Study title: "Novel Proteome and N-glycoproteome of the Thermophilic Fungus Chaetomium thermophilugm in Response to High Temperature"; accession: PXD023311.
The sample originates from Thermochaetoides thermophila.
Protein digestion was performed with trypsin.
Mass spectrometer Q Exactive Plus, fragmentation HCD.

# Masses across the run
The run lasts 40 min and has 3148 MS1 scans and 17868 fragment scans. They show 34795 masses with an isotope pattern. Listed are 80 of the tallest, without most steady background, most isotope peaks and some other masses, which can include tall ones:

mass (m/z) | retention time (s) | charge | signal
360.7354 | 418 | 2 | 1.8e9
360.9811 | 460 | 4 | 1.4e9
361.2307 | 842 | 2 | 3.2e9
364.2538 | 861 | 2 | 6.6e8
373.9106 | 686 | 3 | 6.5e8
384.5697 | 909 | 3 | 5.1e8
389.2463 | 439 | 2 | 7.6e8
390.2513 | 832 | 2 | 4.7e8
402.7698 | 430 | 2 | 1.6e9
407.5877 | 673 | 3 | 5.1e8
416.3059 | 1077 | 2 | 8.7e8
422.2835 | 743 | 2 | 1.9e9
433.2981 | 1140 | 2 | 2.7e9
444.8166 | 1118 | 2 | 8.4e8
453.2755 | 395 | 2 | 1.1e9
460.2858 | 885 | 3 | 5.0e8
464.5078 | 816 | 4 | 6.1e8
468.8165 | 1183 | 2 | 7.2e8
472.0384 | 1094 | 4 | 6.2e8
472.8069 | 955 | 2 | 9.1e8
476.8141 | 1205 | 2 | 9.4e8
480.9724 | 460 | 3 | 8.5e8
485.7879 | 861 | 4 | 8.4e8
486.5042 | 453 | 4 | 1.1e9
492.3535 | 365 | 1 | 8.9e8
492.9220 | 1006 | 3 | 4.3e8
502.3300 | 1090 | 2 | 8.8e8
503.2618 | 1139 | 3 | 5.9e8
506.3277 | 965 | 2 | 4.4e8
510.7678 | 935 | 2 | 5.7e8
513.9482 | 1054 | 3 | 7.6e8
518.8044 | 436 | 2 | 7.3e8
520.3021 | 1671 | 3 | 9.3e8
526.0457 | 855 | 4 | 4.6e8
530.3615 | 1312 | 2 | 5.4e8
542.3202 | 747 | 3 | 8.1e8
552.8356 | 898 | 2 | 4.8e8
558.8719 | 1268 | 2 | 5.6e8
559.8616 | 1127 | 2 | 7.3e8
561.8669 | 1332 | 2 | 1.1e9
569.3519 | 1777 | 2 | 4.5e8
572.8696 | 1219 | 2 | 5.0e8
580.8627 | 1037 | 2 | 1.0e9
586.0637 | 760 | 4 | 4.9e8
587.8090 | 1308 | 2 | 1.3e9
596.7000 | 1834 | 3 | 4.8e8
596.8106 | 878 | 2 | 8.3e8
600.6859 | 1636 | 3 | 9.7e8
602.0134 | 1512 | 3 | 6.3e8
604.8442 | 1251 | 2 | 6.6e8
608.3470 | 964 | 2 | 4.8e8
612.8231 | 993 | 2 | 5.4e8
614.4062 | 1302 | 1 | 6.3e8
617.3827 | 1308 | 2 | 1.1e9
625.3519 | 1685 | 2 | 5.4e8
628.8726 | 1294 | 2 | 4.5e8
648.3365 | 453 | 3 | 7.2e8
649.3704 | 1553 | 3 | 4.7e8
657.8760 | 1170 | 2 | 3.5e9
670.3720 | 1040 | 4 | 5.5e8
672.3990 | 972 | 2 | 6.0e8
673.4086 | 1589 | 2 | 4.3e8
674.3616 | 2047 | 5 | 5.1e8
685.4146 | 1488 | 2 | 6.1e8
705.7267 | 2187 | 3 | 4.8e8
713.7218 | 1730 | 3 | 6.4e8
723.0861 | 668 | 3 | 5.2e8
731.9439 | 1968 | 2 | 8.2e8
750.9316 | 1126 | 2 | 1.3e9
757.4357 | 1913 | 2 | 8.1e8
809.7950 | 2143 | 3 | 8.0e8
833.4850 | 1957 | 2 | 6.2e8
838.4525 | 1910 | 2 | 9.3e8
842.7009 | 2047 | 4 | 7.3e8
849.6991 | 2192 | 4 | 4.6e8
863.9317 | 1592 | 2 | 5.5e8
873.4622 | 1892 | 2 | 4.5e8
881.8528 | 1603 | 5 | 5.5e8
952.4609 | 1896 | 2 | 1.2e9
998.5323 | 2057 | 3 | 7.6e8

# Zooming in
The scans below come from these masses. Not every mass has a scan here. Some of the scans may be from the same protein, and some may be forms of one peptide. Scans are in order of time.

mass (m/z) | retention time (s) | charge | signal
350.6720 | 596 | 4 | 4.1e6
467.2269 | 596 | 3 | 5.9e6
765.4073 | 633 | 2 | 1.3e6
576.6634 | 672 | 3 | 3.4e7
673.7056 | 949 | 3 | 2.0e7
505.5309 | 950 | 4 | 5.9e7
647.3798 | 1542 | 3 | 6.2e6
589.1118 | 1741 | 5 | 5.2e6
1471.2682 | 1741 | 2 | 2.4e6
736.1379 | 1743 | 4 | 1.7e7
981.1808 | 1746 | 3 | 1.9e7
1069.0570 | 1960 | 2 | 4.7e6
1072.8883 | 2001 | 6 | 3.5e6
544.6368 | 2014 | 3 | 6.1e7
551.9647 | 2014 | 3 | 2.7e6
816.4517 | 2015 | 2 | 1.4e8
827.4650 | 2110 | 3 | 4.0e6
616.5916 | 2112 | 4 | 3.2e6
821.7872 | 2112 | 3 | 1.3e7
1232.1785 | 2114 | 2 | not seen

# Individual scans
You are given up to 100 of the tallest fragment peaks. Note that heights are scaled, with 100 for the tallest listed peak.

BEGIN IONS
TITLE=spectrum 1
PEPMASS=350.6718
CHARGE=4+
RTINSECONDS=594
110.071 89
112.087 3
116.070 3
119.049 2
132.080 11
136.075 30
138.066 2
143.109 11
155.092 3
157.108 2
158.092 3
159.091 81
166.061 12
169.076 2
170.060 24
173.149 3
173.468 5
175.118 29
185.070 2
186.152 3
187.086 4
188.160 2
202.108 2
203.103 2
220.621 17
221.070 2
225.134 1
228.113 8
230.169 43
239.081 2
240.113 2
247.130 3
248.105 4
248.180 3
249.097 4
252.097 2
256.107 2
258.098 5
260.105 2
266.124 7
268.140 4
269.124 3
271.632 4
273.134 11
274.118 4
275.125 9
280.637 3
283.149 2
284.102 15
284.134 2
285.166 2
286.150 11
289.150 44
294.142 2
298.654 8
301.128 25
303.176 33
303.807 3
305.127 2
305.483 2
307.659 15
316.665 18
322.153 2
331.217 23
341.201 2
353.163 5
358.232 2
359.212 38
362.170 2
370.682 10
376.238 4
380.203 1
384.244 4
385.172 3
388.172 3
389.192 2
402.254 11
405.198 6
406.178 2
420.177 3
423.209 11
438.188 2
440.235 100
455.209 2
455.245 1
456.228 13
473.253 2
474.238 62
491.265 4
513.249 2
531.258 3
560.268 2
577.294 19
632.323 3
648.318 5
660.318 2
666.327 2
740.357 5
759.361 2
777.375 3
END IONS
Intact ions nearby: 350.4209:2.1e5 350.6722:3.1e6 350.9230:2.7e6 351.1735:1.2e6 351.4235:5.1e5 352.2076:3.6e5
Peptide call: [+229.1629]-EDWYHHQR (99%)
Labelled peaks:
440.24: y3+
110.07: imm H
159.09: imm W
474.24: b2+
289.15: y4++
230.17: whole tag
359.21: b1+
303.18: y2+
136.08: imm Y
175.12: y1+
301.13: int YH
331.22: a1+
577.29: y4+
220.62: y3++
456.23: b2-H2O+
273.13: int YH-CO
423.21: y3-NH3+
286.15: y2-NH3+
370.68: y5++
275.13: int HH
266.12: int HQ
740.36: y5+
112.09: imm R-NH3
158.09: y1-NH3+
632.32: a3+
280.64: y4-NH3++
247.13: int HH-CO
560.27: y4-NH3+
285.17: y2-H2O+
455.21: y6-NH3++
438.19: int YHH
660.32: b3+
362.17: y5-NH3++
157.11: y1-H2O+

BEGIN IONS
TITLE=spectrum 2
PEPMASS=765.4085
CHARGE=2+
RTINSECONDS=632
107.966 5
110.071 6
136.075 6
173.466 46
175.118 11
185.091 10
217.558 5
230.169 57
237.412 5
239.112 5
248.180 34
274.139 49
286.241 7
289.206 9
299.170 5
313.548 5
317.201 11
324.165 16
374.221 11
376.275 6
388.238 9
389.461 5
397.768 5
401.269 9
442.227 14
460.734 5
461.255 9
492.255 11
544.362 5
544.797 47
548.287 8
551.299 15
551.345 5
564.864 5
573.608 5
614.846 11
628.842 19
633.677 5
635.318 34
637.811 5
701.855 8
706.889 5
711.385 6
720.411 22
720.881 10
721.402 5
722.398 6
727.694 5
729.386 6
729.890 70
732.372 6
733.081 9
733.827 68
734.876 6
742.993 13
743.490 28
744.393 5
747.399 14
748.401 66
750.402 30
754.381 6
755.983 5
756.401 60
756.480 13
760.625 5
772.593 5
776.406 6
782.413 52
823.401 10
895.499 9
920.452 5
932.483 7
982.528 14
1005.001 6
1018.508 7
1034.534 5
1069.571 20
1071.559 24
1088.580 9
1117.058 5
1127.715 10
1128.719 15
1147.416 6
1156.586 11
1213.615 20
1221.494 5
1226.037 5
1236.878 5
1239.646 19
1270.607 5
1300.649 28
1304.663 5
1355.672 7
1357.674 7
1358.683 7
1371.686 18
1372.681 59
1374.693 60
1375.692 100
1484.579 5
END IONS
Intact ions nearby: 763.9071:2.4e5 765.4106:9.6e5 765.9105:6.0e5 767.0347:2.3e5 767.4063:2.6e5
Peptide call: [+229.1629]-SGSSSIPSRPAPSA (99%)
Labelled peaks:
748.40: b6+
756.40: parent-H2O++
230.17: whole tag
782.41: y8+
274.14: y3+
544.80: b9++
635.32: b5+
1071.56: b9-NH3+
720.41: a6+
1213.62: y13+
1069.57: y11+
628.84: b11++
1239.65: b11-NH3+
982.53: y10+
442.23: y5+
1156.59: y12+
317.20: b1+
374.22: b2+
720.88: b13++
461.26: b3+
895.50: y9+
1088.58: b9+
289.21: a1+
548.29: b4+
932.48: b8+

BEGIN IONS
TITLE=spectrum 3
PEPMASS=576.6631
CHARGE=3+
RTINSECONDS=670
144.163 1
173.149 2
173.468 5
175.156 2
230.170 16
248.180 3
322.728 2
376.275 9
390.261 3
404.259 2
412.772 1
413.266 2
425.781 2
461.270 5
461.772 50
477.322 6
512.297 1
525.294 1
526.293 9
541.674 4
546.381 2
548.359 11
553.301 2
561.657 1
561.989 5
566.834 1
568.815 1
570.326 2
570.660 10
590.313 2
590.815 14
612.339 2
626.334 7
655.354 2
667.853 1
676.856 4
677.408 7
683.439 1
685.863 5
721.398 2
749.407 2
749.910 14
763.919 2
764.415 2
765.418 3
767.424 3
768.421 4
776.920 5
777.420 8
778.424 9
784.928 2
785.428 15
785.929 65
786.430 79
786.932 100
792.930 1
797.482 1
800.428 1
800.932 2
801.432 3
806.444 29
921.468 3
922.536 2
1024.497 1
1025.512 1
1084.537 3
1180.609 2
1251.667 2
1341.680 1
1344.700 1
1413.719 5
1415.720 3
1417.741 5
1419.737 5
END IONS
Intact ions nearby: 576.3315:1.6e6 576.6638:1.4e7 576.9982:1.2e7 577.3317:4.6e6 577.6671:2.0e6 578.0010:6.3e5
Peptide call: [+229.1629]-GK[+229.1629]YDEEATK[+229.1629] (99%)
Labelled peaks:
461.77: b4++
806.44: y5+
230.17: whole tag
590.82: b6++
548.36: y3+
570.66: parent-H2O+++
526.29: b5++
376.28: y1+
677.41: y4+
626.33: b7++
477.32: y2+
676.86: b8++
921.47: y6+
1084.54: y7+
922.54: b4+
1251.67: b7+
404.26: b3++
322.73: b2++
721.40: y8++
667.85: b8-H2O++

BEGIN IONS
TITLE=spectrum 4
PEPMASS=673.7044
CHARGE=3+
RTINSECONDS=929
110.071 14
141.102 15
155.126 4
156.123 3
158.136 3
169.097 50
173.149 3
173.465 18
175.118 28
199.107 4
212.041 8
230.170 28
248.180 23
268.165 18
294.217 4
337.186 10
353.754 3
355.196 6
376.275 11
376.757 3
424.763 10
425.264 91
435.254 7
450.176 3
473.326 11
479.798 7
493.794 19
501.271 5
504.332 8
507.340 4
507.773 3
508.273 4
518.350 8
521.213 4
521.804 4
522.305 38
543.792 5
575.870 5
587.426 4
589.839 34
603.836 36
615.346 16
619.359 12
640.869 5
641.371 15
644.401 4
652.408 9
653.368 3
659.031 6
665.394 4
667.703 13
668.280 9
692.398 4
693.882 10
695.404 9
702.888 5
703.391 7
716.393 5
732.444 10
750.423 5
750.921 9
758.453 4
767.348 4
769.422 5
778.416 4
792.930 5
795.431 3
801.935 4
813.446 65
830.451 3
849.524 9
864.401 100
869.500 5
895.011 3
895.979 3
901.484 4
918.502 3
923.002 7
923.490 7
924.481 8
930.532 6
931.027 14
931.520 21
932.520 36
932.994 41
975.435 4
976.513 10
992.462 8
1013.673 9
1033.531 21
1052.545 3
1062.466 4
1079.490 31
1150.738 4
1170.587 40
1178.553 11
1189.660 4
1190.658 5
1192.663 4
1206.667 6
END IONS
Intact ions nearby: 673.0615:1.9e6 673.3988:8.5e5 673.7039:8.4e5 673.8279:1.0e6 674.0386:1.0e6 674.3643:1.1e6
Peptide call: [+229.1629]-K[+229.1629]FDHGYPTPTLER (99%)
Labelled peaks:
425.26: b3++
813.45: y7+
1170.59: y10+
522.31: b5++
603.84: b6++
175.12: y1+
230.17: whole tag
1033.53: y9+
493.79: b4++
615.35: y5+
110.07: imm H
667.70: parent-H2O+++
976.51: y8+
693.88: b8-H2O++
849.52: b3+
923.00: b12++
703.39: b8++ M+1
1206.67: b6+
501.27: y4-NH3+
716.39: y6+
792.93: b10-H2O++
702.89: b8++
294.22: b1++
801.94: b10++
587.43: b1+
795.43: y7-H2O+

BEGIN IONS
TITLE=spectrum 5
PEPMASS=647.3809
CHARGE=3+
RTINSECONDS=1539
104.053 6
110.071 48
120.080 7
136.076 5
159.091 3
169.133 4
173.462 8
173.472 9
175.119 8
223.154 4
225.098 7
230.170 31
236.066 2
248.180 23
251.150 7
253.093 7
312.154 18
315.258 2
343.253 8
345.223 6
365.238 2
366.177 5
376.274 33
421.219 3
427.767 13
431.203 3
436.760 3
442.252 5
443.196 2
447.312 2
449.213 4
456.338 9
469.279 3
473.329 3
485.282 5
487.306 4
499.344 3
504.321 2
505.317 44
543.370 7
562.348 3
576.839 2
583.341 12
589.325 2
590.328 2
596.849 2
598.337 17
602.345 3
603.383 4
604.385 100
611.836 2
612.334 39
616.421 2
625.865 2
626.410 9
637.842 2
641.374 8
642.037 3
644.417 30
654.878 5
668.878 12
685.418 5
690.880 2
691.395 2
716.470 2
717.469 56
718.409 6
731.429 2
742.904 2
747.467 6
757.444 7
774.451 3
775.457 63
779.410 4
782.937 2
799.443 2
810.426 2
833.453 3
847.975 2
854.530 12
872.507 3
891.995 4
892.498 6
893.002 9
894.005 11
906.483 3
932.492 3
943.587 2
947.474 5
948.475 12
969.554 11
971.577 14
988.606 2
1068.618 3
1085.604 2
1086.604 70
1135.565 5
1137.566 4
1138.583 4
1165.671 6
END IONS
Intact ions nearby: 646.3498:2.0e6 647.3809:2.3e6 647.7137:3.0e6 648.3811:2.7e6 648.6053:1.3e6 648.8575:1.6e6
Peptide call: [+229.1629]-LISTMPVDHLVEK[+229.1629] (99%)
Labelled peaks:
604.39: y3+
1086.60: b8+
775.46: b5+
717.47: y4+
110.07: imm H
505.32: y2+
612.33: b9++
376.27: y1+
230.17: whole tag
644.42: b4+
312.15: int PVD
971.58: b7+
427.77: y5++
583.34: y8++
668.88: b10++
854.53: y5+
969.55: y6+
456.34: b2+
626.41: b4-H2O+
343.25: b1+
641.37: parent-H2O+++
225.10: int DH-CO
253.09: int DH
251.15: int HL
757.44: b5-H2O+
543.37: b3+
1165.67: y8+
718.41: b11++
104.05: imm M
747.47: a5+
366.18: int DHL
485.28: y6++
223.15: int HL-CO
487.31: y2-H2O+
449.21: int PVDH
1068.62: y7+
872.51: b6+
616.42: a4+
782.94: b12++
315.26: a1+
742.90: y11++
443.20: int MPVD
799.44: y12++
943.59: a7+

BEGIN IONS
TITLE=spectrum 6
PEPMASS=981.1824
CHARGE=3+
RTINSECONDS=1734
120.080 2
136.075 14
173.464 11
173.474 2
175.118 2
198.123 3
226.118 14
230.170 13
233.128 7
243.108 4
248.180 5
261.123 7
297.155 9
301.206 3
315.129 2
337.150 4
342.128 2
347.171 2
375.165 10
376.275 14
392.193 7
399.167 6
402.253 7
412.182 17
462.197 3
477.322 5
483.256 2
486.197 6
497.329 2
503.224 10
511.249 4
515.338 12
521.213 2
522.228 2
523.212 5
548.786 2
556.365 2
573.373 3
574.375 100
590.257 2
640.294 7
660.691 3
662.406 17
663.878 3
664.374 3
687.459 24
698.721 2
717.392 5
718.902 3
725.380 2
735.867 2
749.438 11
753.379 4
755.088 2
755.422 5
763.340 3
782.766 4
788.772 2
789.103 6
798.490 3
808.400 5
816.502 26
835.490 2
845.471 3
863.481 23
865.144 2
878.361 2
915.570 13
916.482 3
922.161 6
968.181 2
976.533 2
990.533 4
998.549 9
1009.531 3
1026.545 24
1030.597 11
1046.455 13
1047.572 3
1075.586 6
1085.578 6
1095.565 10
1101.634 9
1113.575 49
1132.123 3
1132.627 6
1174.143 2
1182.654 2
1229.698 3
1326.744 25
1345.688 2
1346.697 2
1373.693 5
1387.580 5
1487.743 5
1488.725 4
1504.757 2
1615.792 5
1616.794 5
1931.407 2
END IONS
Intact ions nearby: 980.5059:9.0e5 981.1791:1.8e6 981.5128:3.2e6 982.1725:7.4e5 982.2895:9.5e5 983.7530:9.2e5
Peptide call: [+229.1629]-ATIFSNYSPYNQPQADVELPTK[+229.1629] (99%)
Labelled peaks:
574.38: y3+
1113.58: b8+
816.50: y5+
1326.74: y10+
687.46: y4+
1026.55: b7+
863.48: b6+
662.41: b4+
412.18: int PQAD
226.12: int QP
376.28: y1+
136.08: imm Y
230.17: whole tag
915.57: y6+
515.34: b3+
749.44: b5+
1030.60: y7+
503.22: int PYNQ
1095.57: b8-H2O+
375.17: int PYN
1101.63: y8+
297.16: int PQA
998.55: a7+
402.25: b2+
640.29: int PQADVE
233.13: int PY-CO
261.12: int PY
1085.58: a8+
1487.74: b11+
477.32: y2+
1616.79: b12+ M+1
1373.69: b10+
1615.79: b12+
511.25: int PQADV
243.11: int NQ
798.49: y5-H2O+
664.37: y10++ M+1
663.88: y10++
845.47: b6-H2O+
718.90: y11-H2O++
198.12: int QP-CO
1229.70: y9+
301.21: b1+
462.20: int NYSP
315.13: int QAD
556.37: y3-H2O+
1346.70: a10+ M+1
835.49: a6+
497.33: b3-H2O+
120.08: imm F
1345.69: a10+

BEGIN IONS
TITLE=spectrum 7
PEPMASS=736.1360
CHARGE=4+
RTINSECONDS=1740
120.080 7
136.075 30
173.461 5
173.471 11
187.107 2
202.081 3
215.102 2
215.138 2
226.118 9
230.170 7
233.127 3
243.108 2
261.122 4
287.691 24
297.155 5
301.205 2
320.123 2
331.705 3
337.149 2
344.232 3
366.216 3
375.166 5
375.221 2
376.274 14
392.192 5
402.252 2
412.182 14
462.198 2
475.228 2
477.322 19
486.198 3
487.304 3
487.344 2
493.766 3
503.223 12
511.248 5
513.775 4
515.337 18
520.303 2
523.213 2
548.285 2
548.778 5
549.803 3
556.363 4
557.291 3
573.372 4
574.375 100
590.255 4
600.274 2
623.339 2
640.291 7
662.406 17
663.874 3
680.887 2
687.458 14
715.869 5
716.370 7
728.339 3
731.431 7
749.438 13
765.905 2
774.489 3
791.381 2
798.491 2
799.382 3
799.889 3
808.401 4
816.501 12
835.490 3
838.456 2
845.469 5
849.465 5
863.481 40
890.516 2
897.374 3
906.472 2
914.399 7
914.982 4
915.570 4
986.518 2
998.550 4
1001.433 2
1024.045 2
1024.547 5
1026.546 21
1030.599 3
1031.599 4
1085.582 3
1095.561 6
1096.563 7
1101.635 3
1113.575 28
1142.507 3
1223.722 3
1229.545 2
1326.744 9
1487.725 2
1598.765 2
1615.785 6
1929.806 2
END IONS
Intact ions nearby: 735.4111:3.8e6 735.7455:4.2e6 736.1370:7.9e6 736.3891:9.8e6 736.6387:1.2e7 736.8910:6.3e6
The same neutral mass as scan 6, in a different charge state and at about the same time. The peaks in common include that scan's y3+, y4+, y5+, y6+, y7+, y8+, y10+ and y10++.
Peptide call: [+229.1629]-ATIFSNYSPYNQPQADVELPTK[+229.1629] (99%)
Labelled peaks:
574.38: y3+
863.48: b6+
136.08: imm Y
1113.58: b8+
287.69: y3++
1026.55: b7+
477.32: y2+
515.34: b3+
662.41: b4+
687.46: y4+
376.27: y1+
412.18: int PQAD
749.44: b5+
816.50: y5+
503.22: int PYNQ
226.12: int QP
1326.74: y10+
640.29: int PQADVE
731.43: b5-H2O+
230.17: whole tag
120.08: imm F
1096.56: b8-H2O+ M+1
1615.79: b12+
1095.56: b8-H2O+
375.17: int PYN
845.47: b6-H2O+
511.25: int PQADV
297.16: int PQA
261.12: int PY
998.55: a7+
915.57: y6+
1031.60: y7+ M+1
556.36: y3-H2O+
914.98: y14++
344.23: y4++
663.87: y10++
1085.58: a8+
835.49: a6+
233.13: int PY-CO
1030.60: y7+
728.34: int PYNQPQ
1101.64: y8+
202.08: int SN
1598.77: b12-NH3+
243.11: int NQ
301.21: b1+
1487.73: b11+
187.11: int DV-CO
402.25: b2+
215.10: int DV
798.49: y5-H2O+
906.47: y14-NH3++
215.14: int TI
462.20: int NYSP
487.34: a3+
600.27: int PYNQP

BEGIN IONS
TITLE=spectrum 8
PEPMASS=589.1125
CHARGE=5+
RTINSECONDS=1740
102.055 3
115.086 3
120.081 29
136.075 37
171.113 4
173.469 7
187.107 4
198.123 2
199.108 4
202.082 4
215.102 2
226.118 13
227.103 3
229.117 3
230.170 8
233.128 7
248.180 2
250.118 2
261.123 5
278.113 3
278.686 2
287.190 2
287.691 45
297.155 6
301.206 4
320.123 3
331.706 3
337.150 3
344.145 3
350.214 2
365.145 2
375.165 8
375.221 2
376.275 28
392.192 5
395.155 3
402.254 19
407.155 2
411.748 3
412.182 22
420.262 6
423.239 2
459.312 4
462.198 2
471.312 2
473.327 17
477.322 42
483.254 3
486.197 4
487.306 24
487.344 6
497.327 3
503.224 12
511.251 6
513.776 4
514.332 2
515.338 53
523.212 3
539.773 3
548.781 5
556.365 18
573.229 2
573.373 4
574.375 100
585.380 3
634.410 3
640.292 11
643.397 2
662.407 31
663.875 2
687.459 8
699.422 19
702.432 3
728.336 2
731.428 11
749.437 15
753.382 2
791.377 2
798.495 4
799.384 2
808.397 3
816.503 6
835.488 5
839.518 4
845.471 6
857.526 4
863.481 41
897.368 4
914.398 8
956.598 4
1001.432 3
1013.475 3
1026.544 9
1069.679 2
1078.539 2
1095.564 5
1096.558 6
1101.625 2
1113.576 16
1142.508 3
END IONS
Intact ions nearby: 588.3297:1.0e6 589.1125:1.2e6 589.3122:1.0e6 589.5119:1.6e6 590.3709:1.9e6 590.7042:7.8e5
Same neutral mass as scan 6, at another charge and at about the same time. Shared peaks include scan 6's b8+, y1+, y2+, y3+, y4+, y5+, y8+ and y10++.
Peptide call: [+229.1629]-ATIFSNYSPYNQPQADVELPTK[+229.1629] (99%)
Labelled peaks:
574.38: y3+
515.34: b3+
287.69: y3++
477.32: y2+
863.48: b6+
136.08: imm Y
662.41: b4+
120.08: imm F
376.28: y1+
412.18: int PQAD
402.25: b2+
556.37: y3-H2O+
1113.58: b8+
749.44: b5+
226.12: int QP
503.22: int PYNQ
731.43: b5-H2O+
640.29: int PQADVE
1026.54: b7+
375.17: int PYN
687.46: y4+
230.17: whole tag
233.13: int PY-CO
1096.56: b8-NH3+
297.16: int PQA
816.50: y5+
511.25: int PQADV
845.47: b6-H2O+
487.34: a3+
835.49: a6+
1095.56: b8-H2O+
261.12: int PY
459.31: y2-H2O+
187.11: int DV-CO
202.08: int SN
171.11: int PT-CO
199.11: int PT
301.21: b1+
798.50: y5-H2O+
102.06: imm E
497.33: b3-H2O+
229.12: int VE
278.11: int NY
634.41: a4+
344.15: int DVE
215.10: int DV
198.12: int QP-CO
462.20: int NYSP
250.12: int NY-CO
728.34: int PYNQPQ
1101.63: y8+
663.88: y10++
365.15: int SNY
278.69: y3-H2O++

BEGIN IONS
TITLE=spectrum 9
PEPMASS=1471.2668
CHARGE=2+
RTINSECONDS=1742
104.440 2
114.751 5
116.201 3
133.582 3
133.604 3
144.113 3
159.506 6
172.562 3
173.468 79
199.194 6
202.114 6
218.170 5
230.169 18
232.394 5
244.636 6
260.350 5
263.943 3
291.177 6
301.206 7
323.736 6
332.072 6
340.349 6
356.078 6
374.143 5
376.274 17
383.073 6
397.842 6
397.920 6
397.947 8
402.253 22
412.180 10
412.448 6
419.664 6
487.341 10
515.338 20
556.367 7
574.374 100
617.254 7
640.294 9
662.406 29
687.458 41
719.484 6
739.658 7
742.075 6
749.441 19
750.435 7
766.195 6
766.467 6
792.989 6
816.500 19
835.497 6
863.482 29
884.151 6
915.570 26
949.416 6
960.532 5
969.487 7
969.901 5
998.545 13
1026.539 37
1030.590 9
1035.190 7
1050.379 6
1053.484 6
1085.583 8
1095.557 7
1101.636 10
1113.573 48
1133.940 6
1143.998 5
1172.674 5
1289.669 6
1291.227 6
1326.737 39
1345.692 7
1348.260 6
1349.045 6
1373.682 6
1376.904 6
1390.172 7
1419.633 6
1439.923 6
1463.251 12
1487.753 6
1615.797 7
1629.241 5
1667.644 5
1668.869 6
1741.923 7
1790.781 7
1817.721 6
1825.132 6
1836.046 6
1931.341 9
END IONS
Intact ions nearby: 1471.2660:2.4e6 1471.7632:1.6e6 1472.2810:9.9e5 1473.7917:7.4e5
Same neutral mass as scan 7, in a different charge state and at about the same time. The peaks in common include scan 7's y1+, y3+, y4+, y5+, y6+, y7+, y8+ and y10+.
Peptide call: [+229.1629]-ATIFSNYSPYNQPQADVELPTK[+229.1629] (99%)
Labelled peaks:
574.37: y3+
1113.57: b8+
687.46: y4+
1326.74: y10+
1026.54: b7+
863.48: b6+
662.41: b4+
915.57: y6+
402.25: b2+
515.34: b3+
749.44: b5+
816.50: y5+
230.17: whole tag
376.27: y1+
998.55: a7+
487.34: a3+
1101.64: y8+
412.18: int PQAD
640.29: int PQADVE
1030.59: y7+
1085.58: a8+
556.37: y3-H2O+
1095.56: b8-H2O+
301.21: b1+
1615.80: b12+
1345.69: a10+
1373.68: b10+

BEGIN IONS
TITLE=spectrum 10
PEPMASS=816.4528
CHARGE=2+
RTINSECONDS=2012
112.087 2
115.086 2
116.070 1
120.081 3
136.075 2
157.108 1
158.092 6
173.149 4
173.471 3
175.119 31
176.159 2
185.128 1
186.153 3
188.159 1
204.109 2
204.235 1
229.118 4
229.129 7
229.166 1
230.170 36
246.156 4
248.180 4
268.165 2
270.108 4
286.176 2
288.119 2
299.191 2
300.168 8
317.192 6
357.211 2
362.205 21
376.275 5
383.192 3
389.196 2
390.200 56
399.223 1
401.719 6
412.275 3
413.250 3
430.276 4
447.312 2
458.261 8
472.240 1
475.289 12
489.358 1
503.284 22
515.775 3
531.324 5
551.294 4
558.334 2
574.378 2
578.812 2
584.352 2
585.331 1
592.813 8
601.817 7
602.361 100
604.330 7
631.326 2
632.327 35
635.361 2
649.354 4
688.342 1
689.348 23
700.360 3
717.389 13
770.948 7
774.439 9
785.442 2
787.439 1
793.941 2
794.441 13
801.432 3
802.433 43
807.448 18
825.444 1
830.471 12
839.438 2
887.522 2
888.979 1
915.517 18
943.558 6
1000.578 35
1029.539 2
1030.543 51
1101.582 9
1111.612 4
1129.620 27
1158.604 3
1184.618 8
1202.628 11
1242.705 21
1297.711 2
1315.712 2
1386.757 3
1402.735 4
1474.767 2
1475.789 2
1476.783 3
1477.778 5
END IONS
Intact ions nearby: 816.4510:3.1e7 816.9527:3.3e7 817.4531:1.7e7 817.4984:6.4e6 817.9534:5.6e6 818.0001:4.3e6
Peptide call: [+229.1629]-C[+57.0215]IEGLIDATLAAR (99%)
Labelled peaks:
602.36: y6+
390.20: b1+
1030.54: b7+
802.43: b5+
230.17: whole tag
1000.58: y10+
632.33: b3+
175.12: y1+
1129.62: y11+
689.35: b4+
503.28: b2+
1242.71: y12+
362.21: a1+
915.52: b6+
807.45: parent-H2O++
717.39: y7+
475.29: a2+
830.47: y8+
1202.63: b9+
1101.58: b8+
774.44: a5+
1184.62: b9-H2O+
300.17: y3-NH3+
229.13: y2-NH3+
604.33: a3+
943.56: y9+
158.09: y1-NH3+
317.19: y3+
531.32: y5+
430.28: y4+
246.16: y2+
229.12: int ID
270.11: int DAT-H2O
1111.61: y11-H2O+
413.25: y4-NH3+
1386.76: b11+
700.36: y7-NH3+
112.09: imm R-NH3
286.18: int ATL
584.35: y6-H2O+
268.17: int ATL-H2O
1315.71: b10+
1297.71: b10-H2O+
887.52: a6+
288.12: int DAT
357.21: int ATLA
157.11: y1-H2O+
399.22: int GLID
585.33: y6-NH3+
185.13: int LA

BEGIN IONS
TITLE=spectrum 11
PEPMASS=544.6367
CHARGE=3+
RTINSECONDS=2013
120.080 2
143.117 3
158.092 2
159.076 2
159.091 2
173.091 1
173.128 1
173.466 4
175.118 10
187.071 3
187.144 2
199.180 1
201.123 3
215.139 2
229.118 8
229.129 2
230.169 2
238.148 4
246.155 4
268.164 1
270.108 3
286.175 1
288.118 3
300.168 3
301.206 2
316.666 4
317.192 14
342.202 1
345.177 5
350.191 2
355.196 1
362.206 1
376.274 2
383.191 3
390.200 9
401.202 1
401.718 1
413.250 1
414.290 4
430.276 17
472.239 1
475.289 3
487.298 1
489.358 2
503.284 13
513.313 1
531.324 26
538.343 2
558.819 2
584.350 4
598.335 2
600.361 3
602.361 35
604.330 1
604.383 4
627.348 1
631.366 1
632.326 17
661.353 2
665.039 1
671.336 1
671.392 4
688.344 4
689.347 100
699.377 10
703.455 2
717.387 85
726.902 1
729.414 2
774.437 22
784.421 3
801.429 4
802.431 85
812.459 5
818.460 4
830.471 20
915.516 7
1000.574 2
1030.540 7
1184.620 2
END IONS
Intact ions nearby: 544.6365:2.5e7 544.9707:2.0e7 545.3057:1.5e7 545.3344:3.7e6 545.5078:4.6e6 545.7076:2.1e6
Same neutral mass as scan 10, at another charge and at about the same time. Recurring here: scan 10's y2+, y3+, y4+, y5+, y6+, y7+, y8+ and y10+.
Peptide call: [+229.1629]-C[+57.0215]IEGLIDATLAAR (99%)
Labelled peaks:
689.35: b4+
717.39: y7+
802.43: b5+
602.36: y6+
531.32: y5+
774.44: a5+
830.47: y8+
632.33: b3+
430.28: y4+
317.19: y3+
503.28: b2+
699.38: y7-H2O+
175.12: y1+
390.20: b1+
229.12: int ID
1030.54: b7+
915.52: b6+
812.46: y8-H2O+
246.16: y2+
584.35: y6-H2O+
300.17: y3-NH3+
784.42: b5-H2O+
475.29: a2+
288.12: int DAT
187.07: int EG
270.11: int DAT-H2O
201.12: int ID-CO
159.08: int EG-CO
229.13: y2-NH3+
230.17: whole tag
1000.57: y10+
215.14: int TL
158.09: y1-NH3+
661.35: a4+
1184.62: b9-H2O+
350.19: y7-H2O++
187.14: int TL-CO
401.20: int IDAT
286.18: int ATL
268.16: int ATL-H2O
671.34: b4-H2O+
362.21: a1+
173.09: int AT
342.20: int LID
513.31: y5-H2O+
413.25: y4-NH3+
604.33: a3+
Apparently also in the isolation window: [+229.1629]-AVAEAFLVDLK[+229.1629] [z=3] - y1+ 376.27, y2+ 489.36, y3+ 604.38, b5+ 671.39, y4+ 703.46, b6+ 818.46

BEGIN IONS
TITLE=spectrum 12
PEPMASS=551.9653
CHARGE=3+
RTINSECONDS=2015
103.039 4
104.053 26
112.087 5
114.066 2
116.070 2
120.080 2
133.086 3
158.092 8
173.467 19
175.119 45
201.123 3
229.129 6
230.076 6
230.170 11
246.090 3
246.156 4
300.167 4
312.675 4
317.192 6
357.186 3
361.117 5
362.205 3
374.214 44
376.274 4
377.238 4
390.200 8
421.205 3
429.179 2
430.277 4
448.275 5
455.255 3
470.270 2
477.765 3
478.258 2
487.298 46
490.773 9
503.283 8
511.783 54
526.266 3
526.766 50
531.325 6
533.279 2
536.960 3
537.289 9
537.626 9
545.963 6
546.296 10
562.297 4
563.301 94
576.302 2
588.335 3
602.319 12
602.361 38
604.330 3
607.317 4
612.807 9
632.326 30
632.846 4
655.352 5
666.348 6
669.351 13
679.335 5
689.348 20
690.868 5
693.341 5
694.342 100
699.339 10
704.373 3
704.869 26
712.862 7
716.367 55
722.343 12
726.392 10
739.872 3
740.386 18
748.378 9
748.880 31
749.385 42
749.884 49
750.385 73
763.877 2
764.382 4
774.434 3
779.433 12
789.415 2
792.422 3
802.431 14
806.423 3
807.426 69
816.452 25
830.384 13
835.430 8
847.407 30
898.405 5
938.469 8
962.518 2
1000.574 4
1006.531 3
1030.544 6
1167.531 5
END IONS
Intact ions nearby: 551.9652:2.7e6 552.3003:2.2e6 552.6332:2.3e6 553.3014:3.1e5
Relative to scan 10, this peptide measures about 21.98 Da heavier. The peaks in common include scan 10's b4+, b5+, y1+, y2+, y3+, y4+, y5+ and y6+.
Peptide call: [+229.1629]-C[+57.0215]IEGLIDATLAAR with a sodium ion in place of a proton (+21.982 Da); the site is not settled (90%)
Labelled peaks:
511.78: y10++
175.12: y1+
602.36: y6+
632.33: b3+
689.35: b4+
802.43: b5+
722.34: y7-NH3+
230.17: whole tag
546.30: parent-H2O+++ M+1
503.28: b2+
835.43: y8-NH3+
158.09: y1-NH3+
390.20: b1+
545.96: parent-H2O+++
531.33: y5+
317.19: y3+
229.13: y2-NH3+
112.09: imm R-NH3
632.85: y12++
300.17: y3-NH3+
246.16: y2+
430.28: y4+
362.21: a1+
604.33: a3+
421.21: int GLID[+21.9819]
774.43: a5+
576.30: y11++

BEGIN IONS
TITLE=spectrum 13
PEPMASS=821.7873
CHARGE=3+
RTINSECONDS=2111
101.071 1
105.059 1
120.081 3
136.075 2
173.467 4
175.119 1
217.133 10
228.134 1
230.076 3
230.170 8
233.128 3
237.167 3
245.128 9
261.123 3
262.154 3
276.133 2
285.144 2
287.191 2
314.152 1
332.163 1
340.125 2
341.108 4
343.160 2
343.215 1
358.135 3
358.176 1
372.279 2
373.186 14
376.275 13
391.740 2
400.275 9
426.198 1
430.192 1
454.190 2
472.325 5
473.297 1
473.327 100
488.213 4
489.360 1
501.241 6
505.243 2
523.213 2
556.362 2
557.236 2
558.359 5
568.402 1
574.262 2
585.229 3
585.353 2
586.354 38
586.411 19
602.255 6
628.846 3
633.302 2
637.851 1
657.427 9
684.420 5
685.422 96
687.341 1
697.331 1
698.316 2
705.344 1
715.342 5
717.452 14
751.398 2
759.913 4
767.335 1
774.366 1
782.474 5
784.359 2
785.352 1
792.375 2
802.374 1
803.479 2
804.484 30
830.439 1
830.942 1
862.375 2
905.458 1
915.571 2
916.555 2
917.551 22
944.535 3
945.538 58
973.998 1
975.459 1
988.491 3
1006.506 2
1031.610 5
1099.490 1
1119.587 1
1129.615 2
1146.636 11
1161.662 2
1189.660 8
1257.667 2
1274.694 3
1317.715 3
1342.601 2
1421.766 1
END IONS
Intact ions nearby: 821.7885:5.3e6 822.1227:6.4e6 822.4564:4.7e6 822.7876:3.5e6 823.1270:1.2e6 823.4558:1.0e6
Peptide call: [+229.1629]-GLWVPYPFQN[+0.9840]NLSMLPK[+229.1629] (90%); or [+229.1629]-GLWVPYPFQNN[+0.9840]LSMLPK[+229.1629] (10%)
Labelled peaks (first sequence):
473.33: y2+
685.42: b4+
945.54: b6+
586.35: b3+
804.48: y5+
586.41: y3+
717.45: y4+
373.19: int PFQ
376.28: y1+
1146.64: y8+
217.13: int PF-CO
657.43: a4+
400.28: b2+
245.13: int PF
230.17: whole tag
1189.66: b8+
602.26: int PFQN[+0.9840]N
1031.61: y7+
558.36: a3+
782.47: b5+
715.34: int PFQN[+0.9840]NL
759.91: y11++
488.21: int PFQN[+0.9840]
230.08: int N[+0.9840]N
233.13: int PY-CO
120.08: imm F
261.12: int PY
1274.69: y9+
1317.72: b9+
628.85: y9-H2O++
358.14: int QN[+0.9840]N
237.17: y2++
372.28: a2+
1129.62: y8-NH3+
1161.66: a8+
1257.67: y9-NH3+
343.16: int N[+0.9840]NL
505.24: int PYPF
633.30: int PYPFQ
751.40: y11-NH3++
276.13: int FQ
136.08: imm Y
287.19: b1+
101.07: imm Q
430.19: int N[+0.9840]NLS
1421.77: y10+
358.18: int PYP
637.85: y9++
568.40: y3-H2O+
314.15: int LSM-H2O
228.13: int NL
332.16: int LSM

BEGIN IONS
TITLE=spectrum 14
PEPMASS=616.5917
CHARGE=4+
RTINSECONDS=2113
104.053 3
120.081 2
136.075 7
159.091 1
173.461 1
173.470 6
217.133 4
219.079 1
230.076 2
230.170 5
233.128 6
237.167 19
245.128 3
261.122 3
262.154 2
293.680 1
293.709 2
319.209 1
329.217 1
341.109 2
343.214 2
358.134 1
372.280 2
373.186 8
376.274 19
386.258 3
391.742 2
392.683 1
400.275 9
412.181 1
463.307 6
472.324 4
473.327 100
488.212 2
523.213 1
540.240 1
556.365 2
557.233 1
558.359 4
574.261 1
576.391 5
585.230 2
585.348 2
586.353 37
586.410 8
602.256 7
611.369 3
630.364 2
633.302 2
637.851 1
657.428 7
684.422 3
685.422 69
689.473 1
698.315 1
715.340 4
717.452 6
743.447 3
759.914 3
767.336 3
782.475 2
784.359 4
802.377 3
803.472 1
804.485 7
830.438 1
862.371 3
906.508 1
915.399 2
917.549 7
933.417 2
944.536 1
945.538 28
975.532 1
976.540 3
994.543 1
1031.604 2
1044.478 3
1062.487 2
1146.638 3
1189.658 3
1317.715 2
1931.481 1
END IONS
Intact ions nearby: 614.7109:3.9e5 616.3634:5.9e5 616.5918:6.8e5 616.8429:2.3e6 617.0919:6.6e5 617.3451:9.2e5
Same neutral mass as scan 13, in a different charge state and at about the same time. The peaks in common include that scan's y2++, y3+, y4+, y5+, y7+, y8+, y9++ and y11++.
Peptide call: [+229.1629]-GLWVPYPFQN[+0.9840]NLSMLPK[+229.1629] (80%); or [+229.1629]-GLWVPYPFQNN[+0.9840]LSMLPK[+229.1629] (20%)
Labelled peaks (first sequence):
473.33: y2+
685.42: b4+
586.35: b3+
945.54: b6+
237.17: y2++
376.27: y1+
400.28: b2+
373.19: int PFQ
586.41: y3+
804.49: y5+
136.08: imm Y
602.26: int PFQN[+0.9840]N
657.43: a4+
917.55: a6+
717.45: y4+
233.13: int PY-CO
230.17: whole tag
217.13: int PF-CO
558.36: a3+
715.34: int PFQN[+0.9840]NL
759.91: y11++
245.13: int PF
1189.66: b8+
104.05: imm M
261.12: int PY
1146.64: y8+
488.21: int PFQN[+0.9840]
633.30: int PYPFQ
120.08: imm F
782.48: b5+
372.28: a2+
1317.72: b9+
293.71: y3++
230.08: int N[+0.9840]N
1031.60: y7+
358.13: int QN[+0.9840]N
637.85: y9++
159.09: imm W
219.08: int SM

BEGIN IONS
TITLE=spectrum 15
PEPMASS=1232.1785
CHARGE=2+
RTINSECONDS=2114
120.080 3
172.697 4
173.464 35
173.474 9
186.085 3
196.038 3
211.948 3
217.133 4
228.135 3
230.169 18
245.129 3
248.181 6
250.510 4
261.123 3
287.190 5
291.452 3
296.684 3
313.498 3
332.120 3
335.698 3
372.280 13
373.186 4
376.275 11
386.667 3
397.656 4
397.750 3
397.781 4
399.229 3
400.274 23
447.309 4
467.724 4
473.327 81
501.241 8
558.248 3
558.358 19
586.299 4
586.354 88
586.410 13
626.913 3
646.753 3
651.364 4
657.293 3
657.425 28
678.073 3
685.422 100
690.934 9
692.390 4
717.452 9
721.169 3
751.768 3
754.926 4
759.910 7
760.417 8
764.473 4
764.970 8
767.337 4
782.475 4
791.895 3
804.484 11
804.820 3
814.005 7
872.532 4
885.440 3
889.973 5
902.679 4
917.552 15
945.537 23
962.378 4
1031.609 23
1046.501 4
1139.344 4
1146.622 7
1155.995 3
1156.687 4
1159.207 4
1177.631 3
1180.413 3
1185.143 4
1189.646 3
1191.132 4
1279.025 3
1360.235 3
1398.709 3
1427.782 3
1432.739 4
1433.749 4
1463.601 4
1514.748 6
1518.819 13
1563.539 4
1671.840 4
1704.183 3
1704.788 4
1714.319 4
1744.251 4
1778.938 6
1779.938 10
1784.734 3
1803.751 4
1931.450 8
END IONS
The same neutral mass as scan 13, in a different charge state and at about the same time. Recurring here: that scan's y1+, y2+, y3+, y4+, y5+, y7+, y8+ and y11++.
Peptide call: [+229.1629]-GLWVPYPFQN[+0.9840]NLSMLPK[+229.1629] (98%)
Labelled peaks:
685.42: b4+
586.35: b3+
473.33: y2+
657.43: a4+
400.27: b2+
1031.61: y7+
945.54: b6+
558.36: a3+
230.17: whole tag
1518.82: y11+
372.28: a2+
586.41: y3+
376.28: y1+
804.48: y5+
1779.94: y13+ M+1
717.45: y4+
760.42: y11++ M+1
1146.62: y8+
759.91: y11++
1778.94: y13+
287.19: b1+
889.97: y13++
782.48: b5+
1433.75: b10+ M+1
764.47: b5-H2O+
1432.74: b10+
217.13: int PF-CO
373.19: int PFQ
261.12: int PY
120.08: imm F
1189.65: b8+
228.14: int NL
245.13: int PF

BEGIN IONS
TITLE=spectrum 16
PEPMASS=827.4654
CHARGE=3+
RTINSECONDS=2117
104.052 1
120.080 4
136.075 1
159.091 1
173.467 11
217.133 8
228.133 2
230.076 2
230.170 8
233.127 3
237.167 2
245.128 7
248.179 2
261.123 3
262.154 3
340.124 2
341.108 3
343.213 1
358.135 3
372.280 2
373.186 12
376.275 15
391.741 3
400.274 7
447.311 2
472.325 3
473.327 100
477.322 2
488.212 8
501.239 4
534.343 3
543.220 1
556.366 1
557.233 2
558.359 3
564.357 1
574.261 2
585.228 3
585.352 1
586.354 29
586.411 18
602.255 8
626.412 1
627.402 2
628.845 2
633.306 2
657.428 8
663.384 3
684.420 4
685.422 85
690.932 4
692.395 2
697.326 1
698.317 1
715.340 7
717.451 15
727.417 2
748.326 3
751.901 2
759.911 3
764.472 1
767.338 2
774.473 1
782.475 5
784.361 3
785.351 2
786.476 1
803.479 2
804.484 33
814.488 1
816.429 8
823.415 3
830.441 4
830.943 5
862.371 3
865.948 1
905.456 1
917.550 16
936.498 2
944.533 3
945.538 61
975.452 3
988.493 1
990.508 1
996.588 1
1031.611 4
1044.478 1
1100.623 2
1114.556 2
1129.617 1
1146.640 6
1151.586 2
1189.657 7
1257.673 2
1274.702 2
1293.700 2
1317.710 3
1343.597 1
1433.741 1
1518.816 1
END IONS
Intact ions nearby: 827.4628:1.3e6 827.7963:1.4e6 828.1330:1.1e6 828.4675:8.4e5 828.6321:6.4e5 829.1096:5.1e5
Peptide call: [+229.1629]-GLWVPYP[+15.9949]FQNNLSMLPK[+229.1629] at M+2 (85%); or other (15%)
Labelled peaks:
473.33: y2+
685.42: b4+
945.54: b6+
804.48: y5+
586.35: b3+
586.41: y3+
717.45: y4+
376.28: y1+
230.17: whole tag
657.43: a4+
400.27: b2+
782.48: b5+
120.08: imm F
1031.61: y7+
261.12: int PY
233.13: int PY-CO
558.36: a3+
228.13: int NL
237.17: y2++
372.28: a2+
628.85: y9-NH3++
136.08: imm Y
786.48: y5-H2O+
104.05: imm M
159.09: imm W

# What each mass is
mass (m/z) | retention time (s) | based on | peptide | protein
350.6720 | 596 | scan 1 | [+229.1629]-EDWYHHQR | UDP-galactopyranose mutase-like protein (G0RZF1)
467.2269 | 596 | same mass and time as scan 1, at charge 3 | [+229.1629]-EDWYHHQR | UDP-galactopyranose mutase-like protein (G0RZF1)
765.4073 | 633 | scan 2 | [+229.1629]-SGSSSIPSRPAPSA | UDP-galactopyranose mutase-like protein (G0RZF1)
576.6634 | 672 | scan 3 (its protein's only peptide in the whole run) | [+229.1629]-GK[+229.1629]YDEEATK[+229.1629] | Uncharacterized protein (G0SCI4) (rests on one peptide)
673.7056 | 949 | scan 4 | [+229.1629]-K[+229.1629]FDHGYPTPTLER | UDP-galactopyranose mutase-like protein (G0RZF1)
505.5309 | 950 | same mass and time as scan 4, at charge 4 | [+229.1629]-K[+229.1629]FDHGYPTPTLER | UDP-galactopyranose mutase-like protein (G0RZF1)
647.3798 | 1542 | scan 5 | [+229.1629]-LISTMPVDHLVEK[+229.1629] | UDP-galactopyranose mutase-like protein (G0RZF1)
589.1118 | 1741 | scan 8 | [+229.1629]-ATIFSNYSPYNQPQADVELPTK[+229.1629] | UDP-galactopyranose mutase-like protein (G0RZF1)
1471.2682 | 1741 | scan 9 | [+229.1629]-ATIFSNYSPYNQPQADVELPTK[+229.1629] | UDP-galactopyranose mutase-like protein (G0RZF1)
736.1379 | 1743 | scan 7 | [+229.1629]-ATIFSNYSPYNQPQADVELPTK[+229.1629] | UDP-galactopyranose mutase-like protein (G0RZF1)
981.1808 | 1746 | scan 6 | [+229.1629]-ATIFSNYSPYNQPQADVELPTK[+229.1629] | UDP-galactopyranose mutase-like protein (G0RZF1)
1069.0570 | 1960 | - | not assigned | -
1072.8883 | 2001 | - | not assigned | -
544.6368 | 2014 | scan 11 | [+229.1629]-C[+57.0215]IEGLIDATLAAR | UDP-galactopyranose mutase-like protein (G0RZF1)
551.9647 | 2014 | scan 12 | [+229.1629]-C[+57.0215]IEGLIDATLAAR with a sodium ion in place of a proton (+21.982 Da) (unlocalised) | UDP-galactopyranose mutase-like protein (G0RZF1)
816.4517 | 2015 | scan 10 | [+229.1629]-C[+57.0215]IEGLIDATLAAR | UDP-galactopyranose mutase-like protein (G0RZF1)
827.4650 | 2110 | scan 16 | [+229.1629]-GLWVPYP[+15.9949]FQNNLSMLPK[+229.1629] at M+2 | UDP-galactopyranose mutase-like protein (G0RZF1)
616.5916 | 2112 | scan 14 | [+229.1629]-GLWVPYPFQN[+0.9840]NLSMLPK[+229.1629] (site uncertain) | UDP-galactopyranose mutase-like protein (G0RZF1)
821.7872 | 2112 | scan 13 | [+229.1629]-GLWVPYPFQN[+0.9840]NLSMLPK[+229.1629] (site uncertain) | UDP-galactopyranose mutase-like protein (G0RZF1)
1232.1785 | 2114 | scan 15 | [+229.1629]-GLWVPYPFQN[+0.9840]NLSMLPK[+229.1629] | UDP-galactopyranose mutase-like protein (G0RZF1)

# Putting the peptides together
- Scans 1, 2, 4, 5, 6, 7, 8, 9, 10, 11, 12, 13, 14, 15 and 16: 7 peptides of UDP-galactopyranose mutase-like protein (CTHT_0002740, G0RZF1, Chaetomium thermophilum). These scans cover residues 82-89, 97-113, 119-131, 263-275, 326-347, 412-424 and 502-515 of its 515 residues.